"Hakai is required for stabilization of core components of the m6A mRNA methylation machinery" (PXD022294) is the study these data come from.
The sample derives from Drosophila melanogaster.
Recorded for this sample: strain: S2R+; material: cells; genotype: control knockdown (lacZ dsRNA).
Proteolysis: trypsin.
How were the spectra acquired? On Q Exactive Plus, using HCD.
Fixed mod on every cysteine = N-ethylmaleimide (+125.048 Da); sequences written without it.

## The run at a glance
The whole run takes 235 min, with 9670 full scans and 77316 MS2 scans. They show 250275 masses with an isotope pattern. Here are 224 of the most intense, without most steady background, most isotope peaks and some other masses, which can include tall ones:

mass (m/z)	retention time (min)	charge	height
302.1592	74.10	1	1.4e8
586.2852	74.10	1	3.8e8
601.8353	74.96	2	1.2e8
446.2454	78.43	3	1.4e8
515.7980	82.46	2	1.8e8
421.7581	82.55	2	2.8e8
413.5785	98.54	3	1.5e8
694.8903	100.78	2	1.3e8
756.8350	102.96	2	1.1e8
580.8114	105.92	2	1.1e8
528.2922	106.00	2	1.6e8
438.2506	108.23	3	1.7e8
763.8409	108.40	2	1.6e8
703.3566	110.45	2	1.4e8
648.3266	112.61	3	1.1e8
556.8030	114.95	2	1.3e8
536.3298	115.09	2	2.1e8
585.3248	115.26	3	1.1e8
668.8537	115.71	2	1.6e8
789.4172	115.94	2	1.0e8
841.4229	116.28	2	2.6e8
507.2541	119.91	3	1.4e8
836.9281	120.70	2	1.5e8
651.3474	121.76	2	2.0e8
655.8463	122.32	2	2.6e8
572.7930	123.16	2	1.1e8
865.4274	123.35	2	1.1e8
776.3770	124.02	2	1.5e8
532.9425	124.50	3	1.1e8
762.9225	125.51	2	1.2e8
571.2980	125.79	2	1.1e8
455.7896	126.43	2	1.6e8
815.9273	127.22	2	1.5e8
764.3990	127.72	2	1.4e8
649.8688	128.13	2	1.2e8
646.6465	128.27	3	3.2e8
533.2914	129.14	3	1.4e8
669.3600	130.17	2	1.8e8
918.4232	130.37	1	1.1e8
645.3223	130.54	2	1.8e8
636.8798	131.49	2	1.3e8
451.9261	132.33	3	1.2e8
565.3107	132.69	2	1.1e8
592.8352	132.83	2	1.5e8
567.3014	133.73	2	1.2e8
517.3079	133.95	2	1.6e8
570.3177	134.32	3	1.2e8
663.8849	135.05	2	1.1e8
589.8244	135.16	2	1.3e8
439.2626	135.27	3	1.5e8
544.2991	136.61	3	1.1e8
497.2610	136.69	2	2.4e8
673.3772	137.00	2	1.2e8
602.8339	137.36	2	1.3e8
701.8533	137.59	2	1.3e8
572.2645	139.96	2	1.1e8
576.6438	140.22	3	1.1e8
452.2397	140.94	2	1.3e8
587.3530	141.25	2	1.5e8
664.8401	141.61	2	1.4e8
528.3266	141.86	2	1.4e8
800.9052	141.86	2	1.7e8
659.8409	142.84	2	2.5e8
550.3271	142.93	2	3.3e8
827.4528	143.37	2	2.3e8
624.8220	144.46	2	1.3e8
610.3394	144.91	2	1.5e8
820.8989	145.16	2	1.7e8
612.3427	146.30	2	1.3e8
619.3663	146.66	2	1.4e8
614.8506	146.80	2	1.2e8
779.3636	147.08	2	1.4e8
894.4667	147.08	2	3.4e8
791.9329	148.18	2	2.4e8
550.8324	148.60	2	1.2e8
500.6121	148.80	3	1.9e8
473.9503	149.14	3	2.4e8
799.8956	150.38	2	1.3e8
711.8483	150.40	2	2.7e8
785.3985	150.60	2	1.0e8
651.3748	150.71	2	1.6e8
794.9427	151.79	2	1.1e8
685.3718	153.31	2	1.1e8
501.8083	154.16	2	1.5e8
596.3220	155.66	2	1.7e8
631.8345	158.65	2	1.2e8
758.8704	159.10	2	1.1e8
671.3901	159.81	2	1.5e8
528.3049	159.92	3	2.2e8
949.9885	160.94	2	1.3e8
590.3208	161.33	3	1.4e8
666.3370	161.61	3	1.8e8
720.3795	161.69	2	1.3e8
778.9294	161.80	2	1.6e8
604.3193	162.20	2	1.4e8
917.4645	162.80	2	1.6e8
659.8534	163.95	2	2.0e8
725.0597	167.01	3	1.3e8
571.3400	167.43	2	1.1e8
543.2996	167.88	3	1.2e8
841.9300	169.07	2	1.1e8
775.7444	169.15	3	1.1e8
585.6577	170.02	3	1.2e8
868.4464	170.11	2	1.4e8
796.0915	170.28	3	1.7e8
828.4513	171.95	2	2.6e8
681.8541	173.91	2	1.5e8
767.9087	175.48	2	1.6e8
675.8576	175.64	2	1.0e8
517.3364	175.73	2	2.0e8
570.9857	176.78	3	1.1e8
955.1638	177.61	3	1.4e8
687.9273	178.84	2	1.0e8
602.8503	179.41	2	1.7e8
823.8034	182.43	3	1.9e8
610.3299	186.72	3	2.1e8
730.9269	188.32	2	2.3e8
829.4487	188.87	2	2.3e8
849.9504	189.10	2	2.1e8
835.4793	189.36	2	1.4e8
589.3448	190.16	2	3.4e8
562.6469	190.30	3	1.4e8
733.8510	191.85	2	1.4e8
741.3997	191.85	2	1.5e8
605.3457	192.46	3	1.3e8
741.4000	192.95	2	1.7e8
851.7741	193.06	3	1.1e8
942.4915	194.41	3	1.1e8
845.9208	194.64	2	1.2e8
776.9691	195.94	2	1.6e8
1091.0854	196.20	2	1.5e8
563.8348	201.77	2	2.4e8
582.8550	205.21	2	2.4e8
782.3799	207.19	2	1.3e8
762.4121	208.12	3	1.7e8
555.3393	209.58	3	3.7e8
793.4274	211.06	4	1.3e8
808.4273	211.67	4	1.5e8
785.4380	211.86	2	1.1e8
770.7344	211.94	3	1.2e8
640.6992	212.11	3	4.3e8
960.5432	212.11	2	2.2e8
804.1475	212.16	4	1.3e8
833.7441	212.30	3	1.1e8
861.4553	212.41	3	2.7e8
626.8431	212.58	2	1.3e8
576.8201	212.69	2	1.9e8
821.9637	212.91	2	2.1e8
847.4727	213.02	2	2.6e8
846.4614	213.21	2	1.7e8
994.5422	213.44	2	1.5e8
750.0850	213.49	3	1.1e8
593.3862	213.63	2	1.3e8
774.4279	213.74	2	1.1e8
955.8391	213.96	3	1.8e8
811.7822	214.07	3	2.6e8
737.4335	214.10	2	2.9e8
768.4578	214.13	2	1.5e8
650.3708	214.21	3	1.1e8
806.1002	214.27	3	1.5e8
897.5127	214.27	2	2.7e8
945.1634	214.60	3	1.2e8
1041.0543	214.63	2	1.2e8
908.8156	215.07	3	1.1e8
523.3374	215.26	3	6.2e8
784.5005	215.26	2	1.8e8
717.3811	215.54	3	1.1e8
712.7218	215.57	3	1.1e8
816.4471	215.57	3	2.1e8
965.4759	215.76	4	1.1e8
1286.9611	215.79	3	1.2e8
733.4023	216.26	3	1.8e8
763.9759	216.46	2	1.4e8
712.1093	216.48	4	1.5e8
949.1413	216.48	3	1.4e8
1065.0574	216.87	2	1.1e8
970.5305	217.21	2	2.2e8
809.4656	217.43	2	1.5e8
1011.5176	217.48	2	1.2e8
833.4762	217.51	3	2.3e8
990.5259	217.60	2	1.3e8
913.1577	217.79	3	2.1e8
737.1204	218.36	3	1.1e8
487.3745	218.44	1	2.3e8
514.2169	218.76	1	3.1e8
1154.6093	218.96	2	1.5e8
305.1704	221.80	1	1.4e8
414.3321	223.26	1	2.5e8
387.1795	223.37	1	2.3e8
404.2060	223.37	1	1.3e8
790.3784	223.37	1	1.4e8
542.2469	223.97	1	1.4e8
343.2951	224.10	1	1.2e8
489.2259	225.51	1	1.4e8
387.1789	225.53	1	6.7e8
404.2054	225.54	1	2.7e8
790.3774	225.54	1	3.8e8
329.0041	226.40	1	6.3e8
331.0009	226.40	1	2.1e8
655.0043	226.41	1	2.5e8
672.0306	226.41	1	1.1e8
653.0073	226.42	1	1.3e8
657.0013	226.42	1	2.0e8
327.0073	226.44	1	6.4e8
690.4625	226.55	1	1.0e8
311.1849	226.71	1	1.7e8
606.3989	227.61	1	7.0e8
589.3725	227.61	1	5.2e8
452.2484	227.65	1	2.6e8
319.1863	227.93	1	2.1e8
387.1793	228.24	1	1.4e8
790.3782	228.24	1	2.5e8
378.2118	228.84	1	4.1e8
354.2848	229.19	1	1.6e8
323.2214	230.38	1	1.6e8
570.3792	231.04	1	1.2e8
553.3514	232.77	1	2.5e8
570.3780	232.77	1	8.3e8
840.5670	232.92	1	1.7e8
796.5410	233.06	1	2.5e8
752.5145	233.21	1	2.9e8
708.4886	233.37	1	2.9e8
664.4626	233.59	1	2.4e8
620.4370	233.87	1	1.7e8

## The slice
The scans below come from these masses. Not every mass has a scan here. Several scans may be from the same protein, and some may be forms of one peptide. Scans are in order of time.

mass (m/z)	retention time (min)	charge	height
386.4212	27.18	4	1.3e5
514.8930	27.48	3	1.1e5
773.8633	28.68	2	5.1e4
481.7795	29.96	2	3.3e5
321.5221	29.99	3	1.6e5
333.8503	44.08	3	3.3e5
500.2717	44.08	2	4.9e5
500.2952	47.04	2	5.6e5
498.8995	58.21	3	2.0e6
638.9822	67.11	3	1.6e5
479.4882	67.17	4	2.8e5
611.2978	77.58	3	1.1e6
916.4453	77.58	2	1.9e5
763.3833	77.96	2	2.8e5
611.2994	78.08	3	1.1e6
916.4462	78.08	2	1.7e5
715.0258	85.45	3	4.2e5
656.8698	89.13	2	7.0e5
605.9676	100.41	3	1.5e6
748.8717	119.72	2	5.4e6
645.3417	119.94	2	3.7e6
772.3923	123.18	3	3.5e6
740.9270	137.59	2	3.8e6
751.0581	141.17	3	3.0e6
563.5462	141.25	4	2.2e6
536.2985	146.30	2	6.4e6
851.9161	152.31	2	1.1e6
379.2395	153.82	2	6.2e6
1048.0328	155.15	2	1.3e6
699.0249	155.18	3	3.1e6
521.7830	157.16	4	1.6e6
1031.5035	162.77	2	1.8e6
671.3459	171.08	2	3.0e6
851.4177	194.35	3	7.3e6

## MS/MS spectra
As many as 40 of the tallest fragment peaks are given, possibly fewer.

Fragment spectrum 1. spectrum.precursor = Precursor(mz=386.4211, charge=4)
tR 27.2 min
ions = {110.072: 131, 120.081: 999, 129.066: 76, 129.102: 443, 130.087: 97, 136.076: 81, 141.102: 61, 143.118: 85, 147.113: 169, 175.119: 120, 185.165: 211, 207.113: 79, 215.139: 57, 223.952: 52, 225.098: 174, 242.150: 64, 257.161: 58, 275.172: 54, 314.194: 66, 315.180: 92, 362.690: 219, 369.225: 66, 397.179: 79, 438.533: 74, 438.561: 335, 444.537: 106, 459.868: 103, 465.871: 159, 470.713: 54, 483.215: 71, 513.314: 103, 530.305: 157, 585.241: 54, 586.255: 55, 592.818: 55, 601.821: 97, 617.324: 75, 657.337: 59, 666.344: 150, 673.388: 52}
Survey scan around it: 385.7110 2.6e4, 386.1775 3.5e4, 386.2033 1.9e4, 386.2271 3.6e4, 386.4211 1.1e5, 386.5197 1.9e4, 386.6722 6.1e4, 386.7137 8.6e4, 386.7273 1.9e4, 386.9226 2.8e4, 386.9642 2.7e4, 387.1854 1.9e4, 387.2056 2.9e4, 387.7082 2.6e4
Peaks accounted for: 147.113 y1, 397.179 y7^2, 470.713 y8^2, 586.255 y11^2, 465.871 y13^3, 129.102 y1-H2O, 130.087 y1-NH3, 585.241 b6-H2O, 207.113 a2, 110.072 imm(H), 120.081 imm(F)
Candidates, best first:
* FSHSGSFSSHM(ox)TSK [0.90]
From: Zinc finger protein 1 (zfh1, P28166)

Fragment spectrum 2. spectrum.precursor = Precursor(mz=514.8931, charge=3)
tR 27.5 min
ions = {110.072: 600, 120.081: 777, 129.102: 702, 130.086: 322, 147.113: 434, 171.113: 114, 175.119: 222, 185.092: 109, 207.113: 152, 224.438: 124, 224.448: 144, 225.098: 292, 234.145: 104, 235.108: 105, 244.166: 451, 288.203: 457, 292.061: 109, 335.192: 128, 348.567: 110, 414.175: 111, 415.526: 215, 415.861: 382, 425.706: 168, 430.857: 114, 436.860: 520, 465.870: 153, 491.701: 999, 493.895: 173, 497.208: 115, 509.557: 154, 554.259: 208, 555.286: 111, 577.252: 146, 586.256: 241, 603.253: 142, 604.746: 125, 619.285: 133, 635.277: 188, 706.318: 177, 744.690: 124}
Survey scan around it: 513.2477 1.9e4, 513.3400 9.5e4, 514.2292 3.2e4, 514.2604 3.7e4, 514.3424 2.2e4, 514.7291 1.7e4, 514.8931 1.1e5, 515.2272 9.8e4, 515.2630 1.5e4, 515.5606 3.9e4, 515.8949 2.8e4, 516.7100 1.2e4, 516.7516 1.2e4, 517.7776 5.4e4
The same neutral mass as scan 1, in a different charge state and at about the same time. Shared peaks include that scan's y1, y11^2 and y13^3.
Peaks accounted for: 147.113 y1, 234.145 y2, 335.192 y3, 619.285 y5, 706.318 y6, 586.256 y11^2, 436.860 y12^3, 465.870 y13^3, 235.108 b2, 603.253 b6, 604.746 b11^2, 129.102 y1-H2O, 130.086 y1-NH3, 555.286 y5-CH4SO, 554.259 y11-CH4SO^2, 577.252 y11-H2O^2, 207.113 a2, 110.072 imm(H), 120.081 imm(F)
Candidates, best first:
* FSHSGSFSSHM(ox)TSK [0.99]
From: Zinc finger protein 1 (zfh1, P28166)

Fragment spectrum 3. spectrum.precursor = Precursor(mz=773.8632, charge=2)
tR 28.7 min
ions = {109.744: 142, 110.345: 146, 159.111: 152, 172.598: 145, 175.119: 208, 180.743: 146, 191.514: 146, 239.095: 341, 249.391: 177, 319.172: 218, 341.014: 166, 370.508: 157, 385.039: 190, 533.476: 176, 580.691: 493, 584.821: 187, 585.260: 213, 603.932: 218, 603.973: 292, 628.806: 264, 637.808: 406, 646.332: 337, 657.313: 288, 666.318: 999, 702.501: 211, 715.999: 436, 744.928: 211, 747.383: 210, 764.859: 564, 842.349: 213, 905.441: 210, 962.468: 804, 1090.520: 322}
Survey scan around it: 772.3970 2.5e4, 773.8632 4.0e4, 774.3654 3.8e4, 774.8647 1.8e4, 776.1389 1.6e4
Peaks accounted for: 175.119 y1, 319.172 y3, 646.332 y8, 747.383 y9, 905.441 y11, 962.468 y12, 1090.520 y14, 637.808 y16^2, 666.318 y17^2, 585.260 b8, 628.806 y16-H2O^2, 657.313 y17-H2O^2, 764.859 parent-H2O^2
Candidates, best first:
* SGAGPSGAGTGTGAGAAGSR [0.90]
From: LD25668p (east-RB, D0Z755)

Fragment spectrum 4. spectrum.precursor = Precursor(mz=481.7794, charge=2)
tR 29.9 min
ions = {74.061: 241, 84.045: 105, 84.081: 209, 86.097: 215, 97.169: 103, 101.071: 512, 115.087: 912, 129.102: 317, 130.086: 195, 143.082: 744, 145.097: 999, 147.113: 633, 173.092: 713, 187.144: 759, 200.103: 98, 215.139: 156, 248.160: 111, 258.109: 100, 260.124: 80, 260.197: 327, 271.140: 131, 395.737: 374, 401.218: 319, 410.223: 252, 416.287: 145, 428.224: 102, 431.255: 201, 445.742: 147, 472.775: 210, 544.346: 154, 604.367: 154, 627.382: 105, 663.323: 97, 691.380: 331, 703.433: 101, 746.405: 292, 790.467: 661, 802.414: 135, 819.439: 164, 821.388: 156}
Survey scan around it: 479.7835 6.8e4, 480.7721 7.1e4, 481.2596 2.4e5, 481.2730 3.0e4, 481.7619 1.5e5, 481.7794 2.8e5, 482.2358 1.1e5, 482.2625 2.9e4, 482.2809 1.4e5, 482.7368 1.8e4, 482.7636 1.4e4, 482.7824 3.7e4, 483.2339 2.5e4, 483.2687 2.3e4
Peaks accounted for: 147.113 y1, 248.160 y2, 604.367 y5, 703.433 y6, 790.467 y7, 395.737 y7^2, 431.255 y8^2, 173.092 b2, 260.124 b3, 129.102 y1-H2O, 130.086 y1-NH3, 74.061 a1, 145.097 a2, 472.775 parent-H2O^2, 187.144 internal-LT-CO, 215.139 internal-LT, 84.081 imm(K-NH3), 86.097 imm(L/I)
Candidates, best first:
* TASVDKLTK [0.99]
From: LD25668p (east-RB, D0Z755)
Further peaks fit a co-eluting peptide: AAQM(ox)QGVLK/2 at m/z 481.26, with 143.082 b2, 260.197 y2, 271.140 b3, 416.287 y4, 544.346 y5, 691.380 y6, 819.439 y7

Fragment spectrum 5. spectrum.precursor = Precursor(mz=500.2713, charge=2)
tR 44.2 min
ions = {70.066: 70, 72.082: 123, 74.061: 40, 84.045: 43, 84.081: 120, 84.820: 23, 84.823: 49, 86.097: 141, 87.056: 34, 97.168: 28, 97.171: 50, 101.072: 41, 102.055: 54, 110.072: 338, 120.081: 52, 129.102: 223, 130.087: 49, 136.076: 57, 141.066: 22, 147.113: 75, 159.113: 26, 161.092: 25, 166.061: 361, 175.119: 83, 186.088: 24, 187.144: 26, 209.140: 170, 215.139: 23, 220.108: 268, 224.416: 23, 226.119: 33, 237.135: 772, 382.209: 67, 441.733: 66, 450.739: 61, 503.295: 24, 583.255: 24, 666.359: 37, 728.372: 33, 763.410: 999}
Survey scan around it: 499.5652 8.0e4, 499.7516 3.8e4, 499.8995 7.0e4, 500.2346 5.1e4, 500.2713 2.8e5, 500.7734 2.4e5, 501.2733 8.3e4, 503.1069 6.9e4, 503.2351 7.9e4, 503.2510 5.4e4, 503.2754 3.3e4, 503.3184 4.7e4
Peaks accounted for: 175.119 y1, 503.295 y4, 666.359 y5, 763.410 y6, 382.209 y6^2, 450.739 y7^2, 237.135 b2, 441.733 y7-H2O^2, 209.140 a2, 70.066 imm(P), 72.082 imm(V), 84.045 imm(Q-NH3), 86.097 imm(L/I), 101.072 imm(Q), 110.072 imm(H), 136.076 imm(Y)
Candidates, best first:
* VHPYSIQR [0.85]
From: Zinc finger protein 1 (zfh1, P28166)

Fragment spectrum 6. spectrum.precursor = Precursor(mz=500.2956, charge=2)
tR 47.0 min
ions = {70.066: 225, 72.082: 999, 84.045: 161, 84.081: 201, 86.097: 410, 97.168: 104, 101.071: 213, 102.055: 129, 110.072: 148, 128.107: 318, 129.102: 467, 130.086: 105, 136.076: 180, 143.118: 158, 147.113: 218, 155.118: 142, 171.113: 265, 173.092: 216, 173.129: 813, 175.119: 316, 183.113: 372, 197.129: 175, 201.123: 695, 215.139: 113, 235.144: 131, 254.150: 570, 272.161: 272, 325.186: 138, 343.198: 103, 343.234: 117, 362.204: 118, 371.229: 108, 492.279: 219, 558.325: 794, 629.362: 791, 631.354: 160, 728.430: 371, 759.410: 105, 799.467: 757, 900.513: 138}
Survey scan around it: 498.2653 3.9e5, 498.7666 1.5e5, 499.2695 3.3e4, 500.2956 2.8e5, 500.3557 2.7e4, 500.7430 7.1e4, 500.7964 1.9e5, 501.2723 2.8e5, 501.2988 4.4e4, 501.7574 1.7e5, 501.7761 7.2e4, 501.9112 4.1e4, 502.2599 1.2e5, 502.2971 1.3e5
Peaks accounted for: 147.113 y1, 362.204 y3, 558.325 y5, 629.362 y6, 728.430 y7, 799.467 y8, 900.513 y9, 201.123 b2, 272.161 b3, 371.229 b4, 129.102 y1-H2O, 130.086 y1-NH3, 183.113 b2-H2O, 254.150 b3-H2O, 173.129 a2, 343.234 a4, 143.118 internal-AV-CO, 171.113 internal-AV, 173.092 internal-TA, 197.129 internal-PV, 325.186 internal-PVQ, 343.198 internal-TAVA, 70.066 imm(P), 72.082 imm(V), 84.045 imm(Q-NH3), 84.081 imm(K-NH3), 101.071 imm(Q)
Candidates, best first:
* VTAVAPVQSK [0.99]
From: LD25668p (east-RB, D0Z755)

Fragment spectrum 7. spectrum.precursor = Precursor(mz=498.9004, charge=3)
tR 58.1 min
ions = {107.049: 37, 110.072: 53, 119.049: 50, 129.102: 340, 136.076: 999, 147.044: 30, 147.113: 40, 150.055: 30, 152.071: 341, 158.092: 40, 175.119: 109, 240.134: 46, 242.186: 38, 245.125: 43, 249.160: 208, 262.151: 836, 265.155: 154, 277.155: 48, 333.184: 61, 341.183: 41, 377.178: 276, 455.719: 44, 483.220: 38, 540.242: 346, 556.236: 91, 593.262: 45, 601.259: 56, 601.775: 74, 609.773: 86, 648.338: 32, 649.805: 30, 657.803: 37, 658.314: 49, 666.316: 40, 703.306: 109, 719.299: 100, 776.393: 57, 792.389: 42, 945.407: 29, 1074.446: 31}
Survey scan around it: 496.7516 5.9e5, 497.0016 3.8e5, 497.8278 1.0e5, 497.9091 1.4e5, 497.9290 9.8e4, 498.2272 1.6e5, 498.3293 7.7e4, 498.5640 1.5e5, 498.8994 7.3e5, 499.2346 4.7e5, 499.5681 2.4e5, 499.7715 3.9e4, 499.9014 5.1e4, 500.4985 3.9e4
Peaks accounted for: -
Candidates, best first: unidentified

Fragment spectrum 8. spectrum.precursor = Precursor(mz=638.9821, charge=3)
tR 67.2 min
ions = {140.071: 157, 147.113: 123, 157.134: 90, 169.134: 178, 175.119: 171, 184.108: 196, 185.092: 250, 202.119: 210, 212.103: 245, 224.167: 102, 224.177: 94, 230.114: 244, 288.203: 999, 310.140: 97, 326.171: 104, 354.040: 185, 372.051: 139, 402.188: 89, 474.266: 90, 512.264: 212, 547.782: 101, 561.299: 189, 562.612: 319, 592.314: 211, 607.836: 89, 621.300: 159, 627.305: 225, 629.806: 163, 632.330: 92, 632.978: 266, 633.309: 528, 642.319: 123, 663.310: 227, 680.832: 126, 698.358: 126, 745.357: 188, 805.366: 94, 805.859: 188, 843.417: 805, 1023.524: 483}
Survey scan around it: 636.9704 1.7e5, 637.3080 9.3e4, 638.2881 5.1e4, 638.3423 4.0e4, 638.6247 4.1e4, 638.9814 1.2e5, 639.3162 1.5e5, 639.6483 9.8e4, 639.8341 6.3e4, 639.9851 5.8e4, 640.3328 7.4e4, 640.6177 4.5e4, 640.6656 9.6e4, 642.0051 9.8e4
Peaks accounted for: 175.119 y1, 288.203 y2, 202.119 y3^2, 474.266 y4, 698.358 y6, 1023.524 y9, 512.264 y9^2, 547.782 y10^2, 680.832 y12^2, 745.357 y13^2, 843.417 y15^2, 562.612 y15^3, 230.114 b2, 212.103 b2-H2O, 310.140 b3-NH3, 402.188 b7-H2O^2, 805.366 b15-H2O^2, 805.859 b15-NH3^2, 632.978 parent-H2O^3, 633.309 parent-NH3^3, 326.171 internal-PVE, 621.300 internal-PVEH(ox)AA, 663.310 internal-PVEEHA
Candidates, best first:
* QTPVEEHAPVEH(ox)AADLR [0.30]
From: Zinc finger protein 1 (zfh1, P28166), if the peptide is right

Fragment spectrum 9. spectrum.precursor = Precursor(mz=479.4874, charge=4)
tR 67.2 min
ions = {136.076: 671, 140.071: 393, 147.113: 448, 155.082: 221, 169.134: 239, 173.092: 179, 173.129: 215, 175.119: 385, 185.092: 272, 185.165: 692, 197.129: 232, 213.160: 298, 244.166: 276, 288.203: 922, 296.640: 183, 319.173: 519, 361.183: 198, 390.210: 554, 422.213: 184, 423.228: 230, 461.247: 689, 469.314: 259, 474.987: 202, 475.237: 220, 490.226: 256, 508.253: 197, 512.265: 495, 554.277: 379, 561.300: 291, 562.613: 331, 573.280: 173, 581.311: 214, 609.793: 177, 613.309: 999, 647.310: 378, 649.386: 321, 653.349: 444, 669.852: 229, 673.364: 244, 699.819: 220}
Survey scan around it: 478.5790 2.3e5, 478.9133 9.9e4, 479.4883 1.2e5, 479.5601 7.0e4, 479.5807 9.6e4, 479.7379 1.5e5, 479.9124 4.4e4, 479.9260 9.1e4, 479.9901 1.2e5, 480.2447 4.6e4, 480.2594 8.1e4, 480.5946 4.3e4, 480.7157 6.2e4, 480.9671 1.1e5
Peaks accounted for: -
Candidates, best first: no peptide assigned

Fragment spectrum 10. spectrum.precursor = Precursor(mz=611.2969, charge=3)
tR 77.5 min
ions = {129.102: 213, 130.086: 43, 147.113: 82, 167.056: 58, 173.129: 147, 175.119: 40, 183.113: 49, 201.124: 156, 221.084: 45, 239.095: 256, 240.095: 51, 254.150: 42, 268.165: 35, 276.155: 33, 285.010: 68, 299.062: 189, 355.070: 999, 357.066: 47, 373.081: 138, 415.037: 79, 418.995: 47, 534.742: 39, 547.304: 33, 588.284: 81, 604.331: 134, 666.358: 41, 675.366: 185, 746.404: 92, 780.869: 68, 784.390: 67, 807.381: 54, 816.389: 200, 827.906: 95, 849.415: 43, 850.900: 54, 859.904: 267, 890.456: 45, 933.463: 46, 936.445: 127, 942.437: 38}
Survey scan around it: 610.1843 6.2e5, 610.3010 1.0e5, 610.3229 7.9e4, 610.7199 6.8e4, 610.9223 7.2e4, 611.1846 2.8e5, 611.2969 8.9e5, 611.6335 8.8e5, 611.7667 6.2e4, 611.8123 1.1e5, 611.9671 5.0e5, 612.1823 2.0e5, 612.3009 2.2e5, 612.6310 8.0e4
Peaks accounted for: 147.113 y1, 276.155 y2, 547.304 y5, 604.331 y6, 675.366 y7, 746.404 y8, 890.456 y10, 780.869 y16^2, 816.389 y17^2, 859.904 y18^2, 201.124 b2, 666.358 b7, 942.437 b9, 129.102 y1-H2O, 130.086 y1-NH3, 784.390 y17-CH4SO^2, 807.381 y17-H2O^2, 827.906 y18-CH4SO^2, 850.900 y18-H2O^2, 183.113 b2-H2O, 254.150 b3-H2O, 534.742 b11-H2O^2, 173.129 a2
Candidates, best first:
* LSASGHLEM(ox)GSAAGSALEK [0.90]
From: LD25668p (east-RB, D0Z755)

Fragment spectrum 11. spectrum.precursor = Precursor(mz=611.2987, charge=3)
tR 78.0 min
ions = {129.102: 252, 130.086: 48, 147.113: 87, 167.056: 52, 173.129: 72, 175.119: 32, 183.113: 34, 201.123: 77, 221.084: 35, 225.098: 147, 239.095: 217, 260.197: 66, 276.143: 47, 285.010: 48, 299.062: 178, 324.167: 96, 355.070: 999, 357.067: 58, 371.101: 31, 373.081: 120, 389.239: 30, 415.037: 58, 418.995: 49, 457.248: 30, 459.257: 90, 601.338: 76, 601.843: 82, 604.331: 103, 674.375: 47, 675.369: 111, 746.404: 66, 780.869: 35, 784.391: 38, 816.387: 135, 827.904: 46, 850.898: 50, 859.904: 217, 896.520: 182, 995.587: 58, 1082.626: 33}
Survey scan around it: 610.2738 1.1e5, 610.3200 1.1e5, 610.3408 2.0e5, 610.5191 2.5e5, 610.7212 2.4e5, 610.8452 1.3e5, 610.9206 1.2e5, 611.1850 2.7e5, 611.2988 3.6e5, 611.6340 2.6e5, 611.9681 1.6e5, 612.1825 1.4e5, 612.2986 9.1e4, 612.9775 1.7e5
Same precursor as scan 10 and at about the same time. Shared peaks include scan 10's b2, y1, y6, y7, y8, y16^2, y17^2 and y18^2.
Peaks accounted for: 147.113 y1, 389.239 y3, 604.331 y6, 675.369 y7, 746.404 y8, 780.869 y16^2, 816.387 y17^2, 859.904 y18^2, 201.123 b2, 129.102 y1-H2O, 130.086 y1-NH3, 784.391 y17-CH4SO^2, 827.904 y18-CH4SO^2, 850.898 y18-H2O^2, 183.113 b2-H2O, 173.129 a2
Candidates, best first:
* LSASGHLEM(ox)GSAAGSALEK [0.90]
From: LD25668p (east-RB, D0Z755)

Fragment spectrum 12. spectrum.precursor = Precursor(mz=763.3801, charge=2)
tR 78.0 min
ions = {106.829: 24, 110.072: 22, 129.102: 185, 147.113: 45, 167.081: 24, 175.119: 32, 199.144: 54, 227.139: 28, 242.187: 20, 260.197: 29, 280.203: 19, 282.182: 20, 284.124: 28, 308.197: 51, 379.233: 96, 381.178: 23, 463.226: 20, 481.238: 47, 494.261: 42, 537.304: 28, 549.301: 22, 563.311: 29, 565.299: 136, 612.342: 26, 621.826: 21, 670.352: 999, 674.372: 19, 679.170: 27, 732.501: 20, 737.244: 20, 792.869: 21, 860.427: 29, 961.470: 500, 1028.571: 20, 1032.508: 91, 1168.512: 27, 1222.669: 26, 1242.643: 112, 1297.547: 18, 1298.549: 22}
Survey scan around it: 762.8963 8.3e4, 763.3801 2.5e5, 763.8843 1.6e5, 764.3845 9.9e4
Peaks accounted for: 175.119 y1, 463.226 y4, 961.470 y10, 481.238 y10^2, 1032.508 y11, 1242.643 y13, 621.826 y13^2, 670.352 y14^2, 284.124 b3, 381.178 b4, 494.261 b5, 565.299 b6, 537.304 a6, 282.182 internal-PLA, 308.197 internal-PPL, 379.233 internal-APPL
Candidates, best first:
* DAPPLAPASSGVSNSR [0.90]
From: LD25668p (east-RB, D0Z755)

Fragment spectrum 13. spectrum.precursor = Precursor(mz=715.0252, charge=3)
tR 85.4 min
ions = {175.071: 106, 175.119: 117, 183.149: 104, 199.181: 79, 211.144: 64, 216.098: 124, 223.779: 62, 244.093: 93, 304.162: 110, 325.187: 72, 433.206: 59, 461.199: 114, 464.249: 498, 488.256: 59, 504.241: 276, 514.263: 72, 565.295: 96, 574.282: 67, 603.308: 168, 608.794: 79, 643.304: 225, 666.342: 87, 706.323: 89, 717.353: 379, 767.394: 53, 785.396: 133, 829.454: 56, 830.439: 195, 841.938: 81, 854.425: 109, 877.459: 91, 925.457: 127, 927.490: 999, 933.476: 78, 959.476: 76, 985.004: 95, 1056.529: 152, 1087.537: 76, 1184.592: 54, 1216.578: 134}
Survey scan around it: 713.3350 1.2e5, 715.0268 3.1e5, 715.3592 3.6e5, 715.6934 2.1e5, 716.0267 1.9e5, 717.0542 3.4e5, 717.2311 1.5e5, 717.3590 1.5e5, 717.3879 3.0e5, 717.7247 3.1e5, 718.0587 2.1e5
Peaks accounted for: 175.119 y1, 304.162 y2, 433.206 y3, 504.241 y4, 603.308 y5, 717.353 y6, 927.490 y8, 464.249 y8^2, 1056.529 y9, 1184.592 y10, 785.396 y13^2, 841.938 y14^2, 877.459 y15^2, 985.004 y17^2, 175.071 b2, 461.199 b5, 574.282 b6, 830.439 b8, 959.476 b9, 1087.537 b10, 1216.578 b11, 608.794 b11^2, 244.093 b3-H2O, 183.149 internal-PL-CO, 211.144 internal-PL, 216.098 internal-SQ, 325.187 internal-PLN, 514.263 internal-KQEQ
Candidates, best first:
* SSSQAIKQEQEPLNVAEER [0.99]
From: Zinc finger protein 1 (zfh1, P28166)

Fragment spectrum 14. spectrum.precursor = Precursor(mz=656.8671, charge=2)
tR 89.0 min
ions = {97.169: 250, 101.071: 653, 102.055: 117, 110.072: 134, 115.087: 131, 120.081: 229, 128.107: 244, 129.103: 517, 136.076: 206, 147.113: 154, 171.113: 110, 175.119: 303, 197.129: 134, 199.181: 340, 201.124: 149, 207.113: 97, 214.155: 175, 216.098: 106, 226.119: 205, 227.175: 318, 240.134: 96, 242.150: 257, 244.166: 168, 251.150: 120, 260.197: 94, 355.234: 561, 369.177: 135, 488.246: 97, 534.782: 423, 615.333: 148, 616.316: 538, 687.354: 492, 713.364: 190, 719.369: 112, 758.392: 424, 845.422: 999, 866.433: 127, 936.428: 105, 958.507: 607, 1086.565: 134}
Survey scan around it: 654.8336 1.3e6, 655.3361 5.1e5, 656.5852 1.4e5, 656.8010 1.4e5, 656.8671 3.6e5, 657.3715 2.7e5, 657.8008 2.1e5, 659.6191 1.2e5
Peaks accounted for: 175.119 y1, 616.316 y5, 687.354 y6, 758.392 y7, 845.422 y8, 958.507 y9, 1086.565 y10, 227.175 b2, 355.234 b3, 534.782 y10-H2O^2, 199.181 a2, 201.124 internal-LS, 214.155 internal-LQ-CO, 242.150 internal-LQ, 101.071 imm(Q)
Candidates, best first:
* LLQLSAAGQQQR [0.99]
From: Zinc finger protein 1 (zfh1, P28166)

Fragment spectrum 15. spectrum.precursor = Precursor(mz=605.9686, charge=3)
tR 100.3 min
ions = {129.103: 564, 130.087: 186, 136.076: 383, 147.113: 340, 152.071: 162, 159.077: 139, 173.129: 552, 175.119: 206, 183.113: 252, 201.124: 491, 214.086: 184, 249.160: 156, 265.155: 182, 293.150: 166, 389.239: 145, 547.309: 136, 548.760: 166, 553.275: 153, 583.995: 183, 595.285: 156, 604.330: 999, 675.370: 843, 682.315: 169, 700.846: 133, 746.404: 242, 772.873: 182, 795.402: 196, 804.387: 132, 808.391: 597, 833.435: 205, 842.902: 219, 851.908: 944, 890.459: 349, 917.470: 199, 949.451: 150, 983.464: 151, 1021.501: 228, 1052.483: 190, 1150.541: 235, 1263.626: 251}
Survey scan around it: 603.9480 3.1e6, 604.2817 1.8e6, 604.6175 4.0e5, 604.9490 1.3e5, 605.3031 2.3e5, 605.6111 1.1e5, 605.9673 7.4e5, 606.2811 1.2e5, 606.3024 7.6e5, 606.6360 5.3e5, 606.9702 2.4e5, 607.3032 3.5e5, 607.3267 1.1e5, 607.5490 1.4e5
Compared with scan 10, the neutral mass is about 15.98 Da lighter. The peaks in common include scan 10's b2, y1, y5, y6, y7, y8 and y10. Moved by the same mass, divided by the ion's charge: scan 10's y16^2 to 772.873, y17^2 to 808.391, y18^2 to 851.908.
Peaks accounted for: 147.113 y1, 389.239 y3, 547.309 y5, 604.330 y6, 675.370 y7, 746.404 y8, 833.435 y9, 890.459 y10, 1021.501 y11, 1150.541 y12, 1263.626 y13, 700.846 y14^2, 772.873 y16^2, 808.391 y17^2, 851.908 y18^2, 201.124 b2, 553.275 b6, 795.402 b8, 983.464 b10, 129.103 y1-H2O, 130.087 y1-NH3, 265.155 y5-H2O^2, 842.902 y18-H2O^2, 183.113 b2-H2O, 1052.483 b11-H2O, 173.129 a2, 159.077 internal-SA
Candidates, best first:
* LSASGHLEMGSAAGSALEK [0.99]
From: LD25668p (east-RB, D0Z755)

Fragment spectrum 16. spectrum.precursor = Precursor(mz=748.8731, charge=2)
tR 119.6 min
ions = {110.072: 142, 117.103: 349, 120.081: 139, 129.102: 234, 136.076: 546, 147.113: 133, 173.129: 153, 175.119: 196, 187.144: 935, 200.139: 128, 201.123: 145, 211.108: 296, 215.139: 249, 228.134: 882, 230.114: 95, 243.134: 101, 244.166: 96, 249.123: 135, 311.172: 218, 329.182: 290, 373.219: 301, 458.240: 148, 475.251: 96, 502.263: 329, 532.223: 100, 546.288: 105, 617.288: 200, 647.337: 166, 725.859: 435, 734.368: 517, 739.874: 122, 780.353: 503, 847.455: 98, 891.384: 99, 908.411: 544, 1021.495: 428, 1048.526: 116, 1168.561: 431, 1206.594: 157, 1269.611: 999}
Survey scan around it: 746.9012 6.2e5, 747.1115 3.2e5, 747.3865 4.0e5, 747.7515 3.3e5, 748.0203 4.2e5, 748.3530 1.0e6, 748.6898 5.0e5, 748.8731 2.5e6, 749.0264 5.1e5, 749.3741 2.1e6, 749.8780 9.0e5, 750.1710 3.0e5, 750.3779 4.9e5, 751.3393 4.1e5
Peaks accounted for: 175.119 y1, 373.219 y3, 502.263 y4, 617.288 y5, 780.353 y6, 908.411 y7, 1021.495 y8, 1168.561 y9, 1269.611 y10, 228.134 b2, 329.182 b3, 891.384 y7-NH3, 211.108 b2-NH3, 311.172 b3-H2O, 458.240 b4-H2O, 200.139 a2, 739.874 parent-H2O^2, 230.114 internal-QT, 249.123 internal-TF, 120.081 imm(F), 136.076 imm(Y)
Candidates, best first:
* VQTFLQYDEPTR [0.99]
From: LD25668p (east-RB, D0Z755)

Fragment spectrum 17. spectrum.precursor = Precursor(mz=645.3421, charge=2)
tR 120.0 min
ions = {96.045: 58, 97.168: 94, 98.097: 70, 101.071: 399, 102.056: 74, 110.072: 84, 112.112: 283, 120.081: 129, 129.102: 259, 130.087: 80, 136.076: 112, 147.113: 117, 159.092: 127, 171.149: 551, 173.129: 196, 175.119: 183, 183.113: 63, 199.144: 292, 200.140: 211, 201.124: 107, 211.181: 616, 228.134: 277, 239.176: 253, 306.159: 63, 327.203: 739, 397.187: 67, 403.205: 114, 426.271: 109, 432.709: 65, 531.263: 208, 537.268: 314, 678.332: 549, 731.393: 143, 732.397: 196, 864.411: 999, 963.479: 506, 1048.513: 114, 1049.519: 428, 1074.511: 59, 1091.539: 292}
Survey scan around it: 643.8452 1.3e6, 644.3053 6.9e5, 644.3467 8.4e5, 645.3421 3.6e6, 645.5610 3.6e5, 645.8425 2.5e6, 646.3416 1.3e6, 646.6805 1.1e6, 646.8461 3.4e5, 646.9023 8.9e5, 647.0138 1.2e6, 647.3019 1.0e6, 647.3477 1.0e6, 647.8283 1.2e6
Peaks accounted for: 175.119 y1, 403.205 y3, 531.263 y4, 678.332 y5, 864.411 y6, 432.709 y6^2, 963.479 y7, 1091.539 y8, 199.144 b2, 327.203 b3, 426.271 b4, 1074.511 y8-NH3, 171.149 a2, 200.140 internal-VQ-CO, 228.134 internal-VQ, 101.071 imm(Q), 120.081 imm(F), 159.092 imm(W)
Candidates, best first:
* VVQVWFQNNR [0.99]
From: Zinc finger protein 1 (zfh1, P28166)

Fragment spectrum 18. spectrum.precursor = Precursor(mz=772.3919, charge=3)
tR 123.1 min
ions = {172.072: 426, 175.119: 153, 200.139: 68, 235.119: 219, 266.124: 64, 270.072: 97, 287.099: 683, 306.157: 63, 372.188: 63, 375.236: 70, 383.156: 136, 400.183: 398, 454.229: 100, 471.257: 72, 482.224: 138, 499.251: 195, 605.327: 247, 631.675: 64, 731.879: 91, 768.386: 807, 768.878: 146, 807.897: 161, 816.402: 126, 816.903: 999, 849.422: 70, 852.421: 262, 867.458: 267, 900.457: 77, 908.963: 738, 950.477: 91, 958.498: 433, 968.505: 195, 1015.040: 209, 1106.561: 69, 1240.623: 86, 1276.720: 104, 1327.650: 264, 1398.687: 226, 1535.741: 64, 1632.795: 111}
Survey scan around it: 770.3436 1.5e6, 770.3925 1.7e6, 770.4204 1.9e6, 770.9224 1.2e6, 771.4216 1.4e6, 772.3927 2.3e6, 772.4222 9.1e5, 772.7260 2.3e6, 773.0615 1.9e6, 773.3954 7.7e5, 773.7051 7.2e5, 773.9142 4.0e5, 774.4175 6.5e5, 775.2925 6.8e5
Peaks accounted for: 175.119 y1, 375.236 y3, 605.327 y5, 768.386 y6, 867.458 y7, 968.505 y8, 1240.623 y11, 1327.650 y12, 1398.687 y13, 1535.741 y14, 1632.795 y15, 816.903 y15^2, 852.421 y16^2, 908.963 y17^2, 958.498 y18^2, 1015.040 y19^2, 172.072 b2, 287.099 b3, 400.183 b4, 499.251 b5, 807.897 y15-H2O^2, 270.072 b3-NH3, 383.156 b4-NH3, 482.224 b5-NH3, 900.457 b9-NH3, 372.188 a4, 471.257 a5, 235.119 internal-PH, 306.157 internal-APH
Candidates, best first:
* NGDLVLAPHASSNATVYTETVR [0.99]
From: LD25668p (east-RB, D0Z755)

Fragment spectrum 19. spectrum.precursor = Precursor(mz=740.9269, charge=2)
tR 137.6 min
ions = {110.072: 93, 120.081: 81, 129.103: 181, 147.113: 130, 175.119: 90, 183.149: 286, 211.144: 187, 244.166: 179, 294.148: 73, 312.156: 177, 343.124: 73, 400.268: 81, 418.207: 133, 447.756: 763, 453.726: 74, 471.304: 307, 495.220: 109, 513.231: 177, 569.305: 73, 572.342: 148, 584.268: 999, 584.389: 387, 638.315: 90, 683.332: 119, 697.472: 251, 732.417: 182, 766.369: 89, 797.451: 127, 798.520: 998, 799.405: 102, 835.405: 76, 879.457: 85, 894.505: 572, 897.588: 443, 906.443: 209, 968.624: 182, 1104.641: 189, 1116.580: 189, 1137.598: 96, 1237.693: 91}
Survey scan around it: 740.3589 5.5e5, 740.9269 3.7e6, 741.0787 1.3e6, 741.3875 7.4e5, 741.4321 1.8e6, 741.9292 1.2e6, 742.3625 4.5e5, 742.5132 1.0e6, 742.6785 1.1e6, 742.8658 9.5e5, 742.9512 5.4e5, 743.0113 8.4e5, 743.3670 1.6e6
Peaks accounted for: 147.113 y1, 244.166 y2, 400.268 y3, 471.304 y4, 584.389 y5, 697.472 y6, 798.520 y7, 897.588 y8, 968.624 y9, 312.156 b3, 513.231 b5, 584.268 b6, 683.332 b7, 1237.693 b12, 129.103 y1-H2O, 294.148 b3-H2O, 495.220 b5-H2O, 766.369 b8-H2O, 879.457 b9-H2O, 732.417 parent-NH3^2
Candidates, best first:
* (pyro)-QLSSNAVTIIARPK [0.99]
From: LD25668p (east-RB, D0Z755)

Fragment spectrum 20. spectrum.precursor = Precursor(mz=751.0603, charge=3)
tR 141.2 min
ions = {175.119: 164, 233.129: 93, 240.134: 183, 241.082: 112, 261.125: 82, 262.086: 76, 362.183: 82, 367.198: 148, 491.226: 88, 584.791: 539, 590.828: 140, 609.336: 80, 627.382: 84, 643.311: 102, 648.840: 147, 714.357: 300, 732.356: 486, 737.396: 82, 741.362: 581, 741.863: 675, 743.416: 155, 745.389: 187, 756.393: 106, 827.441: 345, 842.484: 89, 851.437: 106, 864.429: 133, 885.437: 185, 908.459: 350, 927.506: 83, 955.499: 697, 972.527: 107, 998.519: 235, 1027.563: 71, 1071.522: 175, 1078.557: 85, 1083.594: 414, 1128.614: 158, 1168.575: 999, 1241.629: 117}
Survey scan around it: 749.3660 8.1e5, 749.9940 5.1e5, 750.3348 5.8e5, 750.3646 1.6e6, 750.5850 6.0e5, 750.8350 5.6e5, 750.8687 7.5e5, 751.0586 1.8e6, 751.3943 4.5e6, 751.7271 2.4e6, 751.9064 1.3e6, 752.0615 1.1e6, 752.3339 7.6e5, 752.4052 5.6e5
Peaks accounted for: 175.119 y1, 609.336 y5, 737.396 y6, 851.437 y7, 908.459 y8, 1071.522 y9, 1168.575 y10, 584.791 y10^2, 648.840 y11^2, 714.357 b5, 827.441 b6, 955.499 b7, 1083.594 b8, 590.828 b9^2, 927.506 a7, 745.389 parent-NH3^3, 233.129 internal-PY-CO, 261.125 internal-PY
Candidates, best first:
* RLWEELQKPYGNQSSFLR [0.99]
From: LD25668p (east-RB, D0Z755)

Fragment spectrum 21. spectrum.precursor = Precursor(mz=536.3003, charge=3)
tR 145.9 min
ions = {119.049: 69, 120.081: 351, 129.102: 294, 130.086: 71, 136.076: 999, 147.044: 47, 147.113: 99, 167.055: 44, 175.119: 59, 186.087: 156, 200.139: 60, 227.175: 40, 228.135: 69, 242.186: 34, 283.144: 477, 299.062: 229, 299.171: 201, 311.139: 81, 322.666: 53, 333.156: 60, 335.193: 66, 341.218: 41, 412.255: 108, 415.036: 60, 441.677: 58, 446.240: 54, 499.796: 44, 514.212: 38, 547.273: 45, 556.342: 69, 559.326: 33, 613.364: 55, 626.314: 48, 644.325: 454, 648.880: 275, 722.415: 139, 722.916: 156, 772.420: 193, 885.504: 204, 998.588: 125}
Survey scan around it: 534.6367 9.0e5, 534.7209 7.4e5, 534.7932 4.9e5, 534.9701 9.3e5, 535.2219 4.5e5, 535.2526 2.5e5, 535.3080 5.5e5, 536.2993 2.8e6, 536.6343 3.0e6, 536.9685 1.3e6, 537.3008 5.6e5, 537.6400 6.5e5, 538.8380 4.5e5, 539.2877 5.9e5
Peaks accounted for: 147.113 y1, 335.193 y3, 547.273 y5, 644.325 y6, 322.666 y6^2, 772.420 y7, 885.504 y8, 998.588 y9, 499.796 y9^2, 556.342 y10^2, 613.364 y11^2, 648.880 y12^2, 722.415 y13^2, 311.139 b2, 129.102 y1-H2O, 130.086 y1-NH3, 626.314 y6-H2O, 283.144 a2, 186.087 internal-AN, 200.139 internal-NL-CO, 227.175 internal-LL, 228.135 internal-NL, 242.186 internal-IK, 299.171 internal-ANL, 333.156 internal-FAN, 341.218 internal-NLL, 412.255 internal-ANLL, 446.240 internal-FANL, 120.081 imm(F), 136.076 imm(Y), 722.916 y13^2 13C
Candidates, best first:
* YFANLLIKPPDSTK [0.99]
From: LD25668p (east-RB, D0Z755)

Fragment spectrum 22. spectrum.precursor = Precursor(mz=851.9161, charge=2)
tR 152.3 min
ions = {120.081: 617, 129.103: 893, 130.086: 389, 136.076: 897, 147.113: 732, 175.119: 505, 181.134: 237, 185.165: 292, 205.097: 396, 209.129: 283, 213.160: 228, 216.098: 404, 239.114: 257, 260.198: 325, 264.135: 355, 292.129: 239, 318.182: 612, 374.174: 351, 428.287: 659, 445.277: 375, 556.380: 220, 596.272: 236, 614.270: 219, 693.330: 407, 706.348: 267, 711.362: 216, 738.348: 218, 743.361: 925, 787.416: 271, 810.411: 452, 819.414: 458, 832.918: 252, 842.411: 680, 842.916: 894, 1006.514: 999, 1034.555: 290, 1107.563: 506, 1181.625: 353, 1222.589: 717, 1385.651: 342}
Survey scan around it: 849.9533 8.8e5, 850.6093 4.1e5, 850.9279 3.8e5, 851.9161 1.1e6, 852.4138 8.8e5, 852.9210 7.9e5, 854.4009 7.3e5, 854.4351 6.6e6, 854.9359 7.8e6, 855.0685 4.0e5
Peaks accounted for: 147.113 y1, 260.198 y2, 445.277 y4, 1006.514 y8, 1107.563 y9, 1222.589 y10, 1385.651 y11, 693.330 y11^2, 205.097 b2, 318.182 b3, 596.272 b5, 129.103 y1-H2O, 130.086 y1-NH3, 842.916 parent-H2O^2, 120.081 imm(F), 136.076 imm(Y)
Candidates, best first:
* FGLYDTPCHVGQIK [0.99]
From: LD25668p (east-RB, D0Z755)

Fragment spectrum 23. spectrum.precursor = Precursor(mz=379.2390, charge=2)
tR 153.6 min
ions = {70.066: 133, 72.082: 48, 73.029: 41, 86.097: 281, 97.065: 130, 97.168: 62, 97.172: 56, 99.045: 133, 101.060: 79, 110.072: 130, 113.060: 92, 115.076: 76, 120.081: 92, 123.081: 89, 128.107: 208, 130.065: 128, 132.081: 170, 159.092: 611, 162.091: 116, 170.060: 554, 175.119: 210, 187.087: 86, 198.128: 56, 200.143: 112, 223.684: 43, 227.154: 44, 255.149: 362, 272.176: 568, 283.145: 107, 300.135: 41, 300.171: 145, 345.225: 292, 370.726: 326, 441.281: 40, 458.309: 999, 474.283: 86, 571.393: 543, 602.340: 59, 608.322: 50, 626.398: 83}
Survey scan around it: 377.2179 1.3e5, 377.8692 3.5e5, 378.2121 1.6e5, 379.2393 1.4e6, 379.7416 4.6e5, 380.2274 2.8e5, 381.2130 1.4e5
Peaks accounted for: -
Candidates, best first: unassigned

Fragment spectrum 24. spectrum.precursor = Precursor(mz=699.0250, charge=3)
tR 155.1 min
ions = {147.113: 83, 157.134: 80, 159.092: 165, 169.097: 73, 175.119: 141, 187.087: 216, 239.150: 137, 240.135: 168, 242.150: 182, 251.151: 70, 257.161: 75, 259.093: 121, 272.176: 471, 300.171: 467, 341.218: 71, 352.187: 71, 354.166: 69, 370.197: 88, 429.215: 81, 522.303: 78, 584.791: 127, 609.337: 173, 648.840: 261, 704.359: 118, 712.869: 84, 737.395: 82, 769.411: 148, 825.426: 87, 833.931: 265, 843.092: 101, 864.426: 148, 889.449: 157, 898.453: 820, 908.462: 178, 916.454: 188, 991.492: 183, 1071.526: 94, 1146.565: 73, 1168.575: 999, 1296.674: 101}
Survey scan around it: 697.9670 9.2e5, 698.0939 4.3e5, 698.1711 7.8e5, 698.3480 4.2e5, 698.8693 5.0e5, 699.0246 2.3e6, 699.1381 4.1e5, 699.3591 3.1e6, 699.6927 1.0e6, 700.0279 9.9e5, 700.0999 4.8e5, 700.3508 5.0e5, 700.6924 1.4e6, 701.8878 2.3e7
Compared with scan 20, the neutral mass is about 156.11 Da lighter. Recurring here: scan 20's y1, y5, y6, y8, y9, y10, y10^2 and y11^2.
Peaks accounted for: 175.119 y1, 522.303 y4, 609.337 y5, 737.395 y6, 908.462 y8, 1071.526 y9, 1168.575 y10, 584.791 y10^2, 1296.674 y11, 648.840 y11^2, 712.869 y12^2, 769.411 y13^2, 833.931 y14^2, 898.453 y15^2, 991.492 y16^2, 300.171 b2, 429.215 b3, 704.359 y12-NH3^2, 825.426 y14-NH3^2, 889.449 y15-H2O^2, 272.176 a2, 242.150 internal-LQ, 257.161 internal-QK, 259.093 internal-EE, 159.092 imm(W)
Candidates, best first:
* LWEELQKPYGNQSSFLR [0.99]
From: LD25668p (east-RB, D0Z755)

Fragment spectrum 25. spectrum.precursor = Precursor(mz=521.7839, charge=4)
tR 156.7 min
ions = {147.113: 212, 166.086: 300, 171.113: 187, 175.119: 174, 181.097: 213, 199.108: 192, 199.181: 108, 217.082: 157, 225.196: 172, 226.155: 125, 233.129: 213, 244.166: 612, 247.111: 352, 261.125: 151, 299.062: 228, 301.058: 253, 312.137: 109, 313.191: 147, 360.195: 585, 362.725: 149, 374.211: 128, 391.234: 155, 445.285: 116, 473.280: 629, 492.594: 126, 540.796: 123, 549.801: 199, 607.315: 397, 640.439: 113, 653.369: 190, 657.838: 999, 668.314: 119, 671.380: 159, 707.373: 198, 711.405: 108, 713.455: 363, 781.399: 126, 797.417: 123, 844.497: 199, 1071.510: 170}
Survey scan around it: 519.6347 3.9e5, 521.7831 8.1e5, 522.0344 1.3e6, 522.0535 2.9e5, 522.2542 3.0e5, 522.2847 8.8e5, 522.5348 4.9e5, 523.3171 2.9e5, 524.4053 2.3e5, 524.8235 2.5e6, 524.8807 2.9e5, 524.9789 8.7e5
Peaks accounted for: 147.113 y1, 244.166 y2, 391.234 y3, 549.801 y9^2, 607.315 y10^2, 657.838 y11^2, 707.373 y12^2, 247.111 b2, 360.195 b3, 473.280 b4, 671.380 b6, 226.155 y2-H2O, 374.211 y3-NH3, 540.796 y9-H2O^2, 797.417 y14-H2O^2, 653.369 b6-H2O, 445.285 a4, 171.113 internal-PT-CO, 181.097 internal-PT-H2O, 199.108 internal-PT, 217.082 internal-TD, 261.125 internal-M(ox)I
Candidates, best first:
* VM(ox)ILPTVTDEEAHKLFPK [0.99]
From: 1-Cys peroxiredoxin (Prx6b, Q9GPQ1)

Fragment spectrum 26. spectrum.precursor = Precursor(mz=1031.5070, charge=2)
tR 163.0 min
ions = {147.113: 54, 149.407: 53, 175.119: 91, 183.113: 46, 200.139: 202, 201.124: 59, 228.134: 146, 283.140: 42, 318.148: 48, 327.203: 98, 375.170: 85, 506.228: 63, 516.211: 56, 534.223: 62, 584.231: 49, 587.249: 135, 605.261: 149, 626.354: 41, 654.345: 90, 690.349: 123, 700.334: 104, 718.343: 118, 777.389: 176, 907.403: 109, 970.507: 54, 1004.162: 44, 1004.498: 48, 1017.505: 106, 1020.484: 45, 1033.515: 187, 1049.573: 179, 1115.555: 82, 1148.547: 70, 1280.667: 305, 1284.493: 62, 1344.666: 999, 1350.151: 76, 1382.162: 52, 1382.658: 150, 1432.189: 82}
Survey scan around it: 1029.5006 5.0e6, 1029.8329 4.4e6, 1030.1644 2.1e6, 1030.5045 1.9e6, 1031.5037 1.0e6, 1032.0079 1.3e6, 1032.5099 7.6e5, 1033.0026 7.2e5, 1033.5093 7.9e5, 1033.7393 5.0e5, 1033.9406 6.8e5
Peaks accounted for: 147.113 y1, 375.170 y2, 907.403 y8, 1020.484 y9, 1148.547 y10, 1344.666 y12, 605.261 b6, 718.343 b7, 1280.667 y12-CH4SO, 587.249 b6-H2O, 654.345 b7-CH4SO, 700.334 b7-H2O, 690.349 a7, 318.148 internal-M(ox)GI
Candidates, best first:
* ALSEM(ox)GIPVQLGM(ox)GTAVCK [0.90]
From: LD25668p (east-RB, D0Z755)

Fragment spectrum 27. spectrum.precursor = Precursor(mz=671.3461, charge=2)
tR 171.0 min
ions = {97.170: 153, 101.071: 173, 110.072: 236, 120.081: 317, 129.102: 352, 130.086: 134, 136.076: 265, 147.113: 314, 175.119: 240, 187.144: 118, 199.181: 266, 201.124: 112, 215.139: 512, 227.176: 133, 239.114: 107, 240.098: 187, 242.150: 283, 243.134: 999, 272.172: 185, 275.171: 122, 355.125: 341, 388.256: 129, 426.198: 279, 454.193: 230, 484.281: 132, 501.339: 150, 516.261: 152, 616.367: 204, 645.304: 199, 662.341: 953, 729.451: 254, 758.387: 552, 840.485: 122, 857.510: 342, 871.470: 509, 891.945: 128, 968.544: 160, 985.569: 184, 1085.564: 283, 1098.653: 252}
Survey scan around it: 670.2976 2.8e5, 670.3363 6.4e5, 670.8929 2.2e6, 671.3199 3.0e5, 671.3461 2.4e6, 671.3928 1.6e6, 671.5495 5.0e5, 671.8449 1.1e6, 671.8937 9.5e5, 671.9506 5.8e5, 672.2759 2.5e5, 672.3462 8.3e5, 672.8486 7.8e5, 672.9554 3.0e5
Peaks accounted for: 175.119 y1, 516.261 y3, 645.304 y4, 758.387 y5, 871.470 y6, 1085.564 y8, 239.114 b2-H2O, 240.098 b2-NH3, 355.125 b3-NH3, 454.193 b4-NH3, 101.071 a1, 662.341 parent-H2O^2
Candidates, best first:
* QQDVILECLR [0.99]
From: LD25668p (east-RB, D0Z755)
Further peaks fit a co-eluting peptide: IELQQLDLLQK/2 at m/z 670.89, with 147.113 y1, 243.134 b2, 275.171 y2, 388.256 y3, 484.281 b4, 501.339 y4, 616.367 y5, 729.451 y6, 857.510 y7, 985.569 y8, 1098.653 y9

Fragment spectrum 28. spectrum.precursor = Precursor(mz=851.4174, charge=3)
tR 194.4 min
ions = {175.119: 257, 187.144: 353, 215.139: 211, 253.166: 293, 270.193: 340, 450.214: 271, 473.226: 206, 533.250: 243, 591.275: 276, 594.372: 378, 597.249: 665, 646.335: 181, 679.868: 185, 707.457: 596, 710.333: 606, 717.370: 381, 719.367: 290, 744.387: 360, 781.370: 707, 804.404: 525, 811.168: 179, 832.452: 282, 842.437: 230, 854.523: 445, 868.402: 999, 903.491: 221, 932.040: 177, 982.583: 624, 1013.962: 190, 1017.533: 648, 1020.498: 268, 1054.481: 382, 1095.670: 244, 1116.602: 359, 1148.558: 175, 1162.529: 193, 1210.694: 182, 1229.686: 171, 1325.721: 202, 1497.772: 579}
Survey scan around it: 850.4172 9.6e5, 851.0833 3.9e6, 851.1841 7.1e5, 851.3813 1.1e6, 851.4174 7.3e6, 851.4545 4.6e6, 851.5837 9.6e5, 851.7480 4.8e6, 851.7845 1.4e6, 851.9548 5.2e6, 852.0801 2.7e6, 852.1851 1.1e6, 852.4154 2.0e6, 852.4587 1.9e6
Peaks accounted for: -
Candidates, best first: unknown

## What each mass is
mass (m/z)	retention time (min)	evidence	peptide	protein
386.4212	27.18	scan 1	FSHSGSFSSHM(ox)TSK	zfh1
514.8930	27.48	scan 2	FSHSGSFSSHM(ox)TSK	zfh1
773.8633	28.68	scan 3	SGAGPSGAGTGTGAGAAGSR	east-RB
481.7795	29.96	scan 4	TASVDKLTK	east-RB
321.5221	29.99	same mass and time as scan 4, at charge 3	TASVDKLTK	east-RB
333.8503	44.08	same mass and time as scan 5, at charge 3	VHPYSIQR	zfh1
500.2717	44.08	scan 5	VHPYSIQR	zfh1
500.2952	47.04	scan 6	VTAVAPVQSK	east-RB
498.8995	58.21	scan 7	unassigned	-
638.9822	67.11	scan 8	QTPVEEHAPVEH(ox)AADLR (only a guess)	zfh1, if the peptide is right
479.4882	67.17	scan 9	unassigned	-
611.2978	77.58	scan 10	LSASGHLEM(ox)GSAAGSALEK	east-RB
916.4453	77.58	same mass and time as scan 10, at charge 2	LSASGHLEM(ox)GSAAGSALEK	east-RB
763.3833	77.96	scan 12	DAPPLAPASSGVSNSR	east-RB
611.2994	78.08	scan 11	LSASGHLEM(ox)GSAAGSALEK	east-RB
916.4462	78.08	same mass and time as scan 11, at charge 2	LSASGHLEM(ox)GSAAGSALEK	east-RB
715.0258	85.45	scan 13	SSSQAIKQEQEPLNVAEER	zfh1
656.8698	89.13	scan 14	LLQLSAAGQQQR	zfh1
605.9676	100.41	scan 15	LSASGHLEMGSAAGSALEK	east-RB
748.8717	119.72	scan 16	VQTFLQYDEPTR	east-RB
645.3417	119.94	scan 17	VVQVWFQNNR	zfh1
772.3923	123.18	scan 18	NGDLVLAPHASSNATVYTETVR	east-RB
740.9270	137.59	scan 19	(pyro)-QLSSNAVTIIARPK	east-RB
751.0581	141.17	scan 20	RLWEELQKPYGNQSSFLR	east-RB
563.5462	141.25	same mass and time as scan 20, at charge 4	RLWEELQKPYGNQSSFLR	east-RB
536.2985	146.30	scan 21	YFANLLIKPPDSTK	east-RB
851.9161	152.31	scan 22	FGLYDTPCHVGQIK	east-RB
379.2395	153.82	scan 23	unassigned	-
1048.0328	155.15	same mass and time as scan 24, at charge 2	LWEELQKPYGNQSSFLR	east-RB
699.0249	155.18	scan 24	LWEELQKPYGNQSSFLR	east-RB
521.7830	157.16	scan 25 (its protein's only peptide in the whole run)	VM(ox)ILPTVTDEEAHKLFPK	Prx6b (rests on one peptide)
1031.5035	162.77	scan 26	ALSEM(ox)GIPVQLGM(ox)GTAVCK	east-RB
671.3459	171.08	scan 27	QQDVILECLR	east-RB
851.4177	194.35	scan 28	unassigned	-

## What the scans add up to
- Scans 1, 2, 5, 13, 14 and 17: 5 peptides of Zinc finger protein 1 (zfh1, P28166). These scans cover residues 392-405, 509-528, 594-612 and 742-751 of its 1054 residues. Scan 8 may belong here too.
- Scans 3, 4, 6, 10, 11, 12, 15, 16, 18, 19, 20, 21, 22, 24, 26 and 27: 14 peptides of LD25668p (east-RB, D0Z755). These scans cover residues 1302-1315, 1363-1381, 1490-1508, 1512-1525, 1689-1718, 1729-1750, 1847-1879, 1912-1937 and 2068-2087 of its 2391 residues.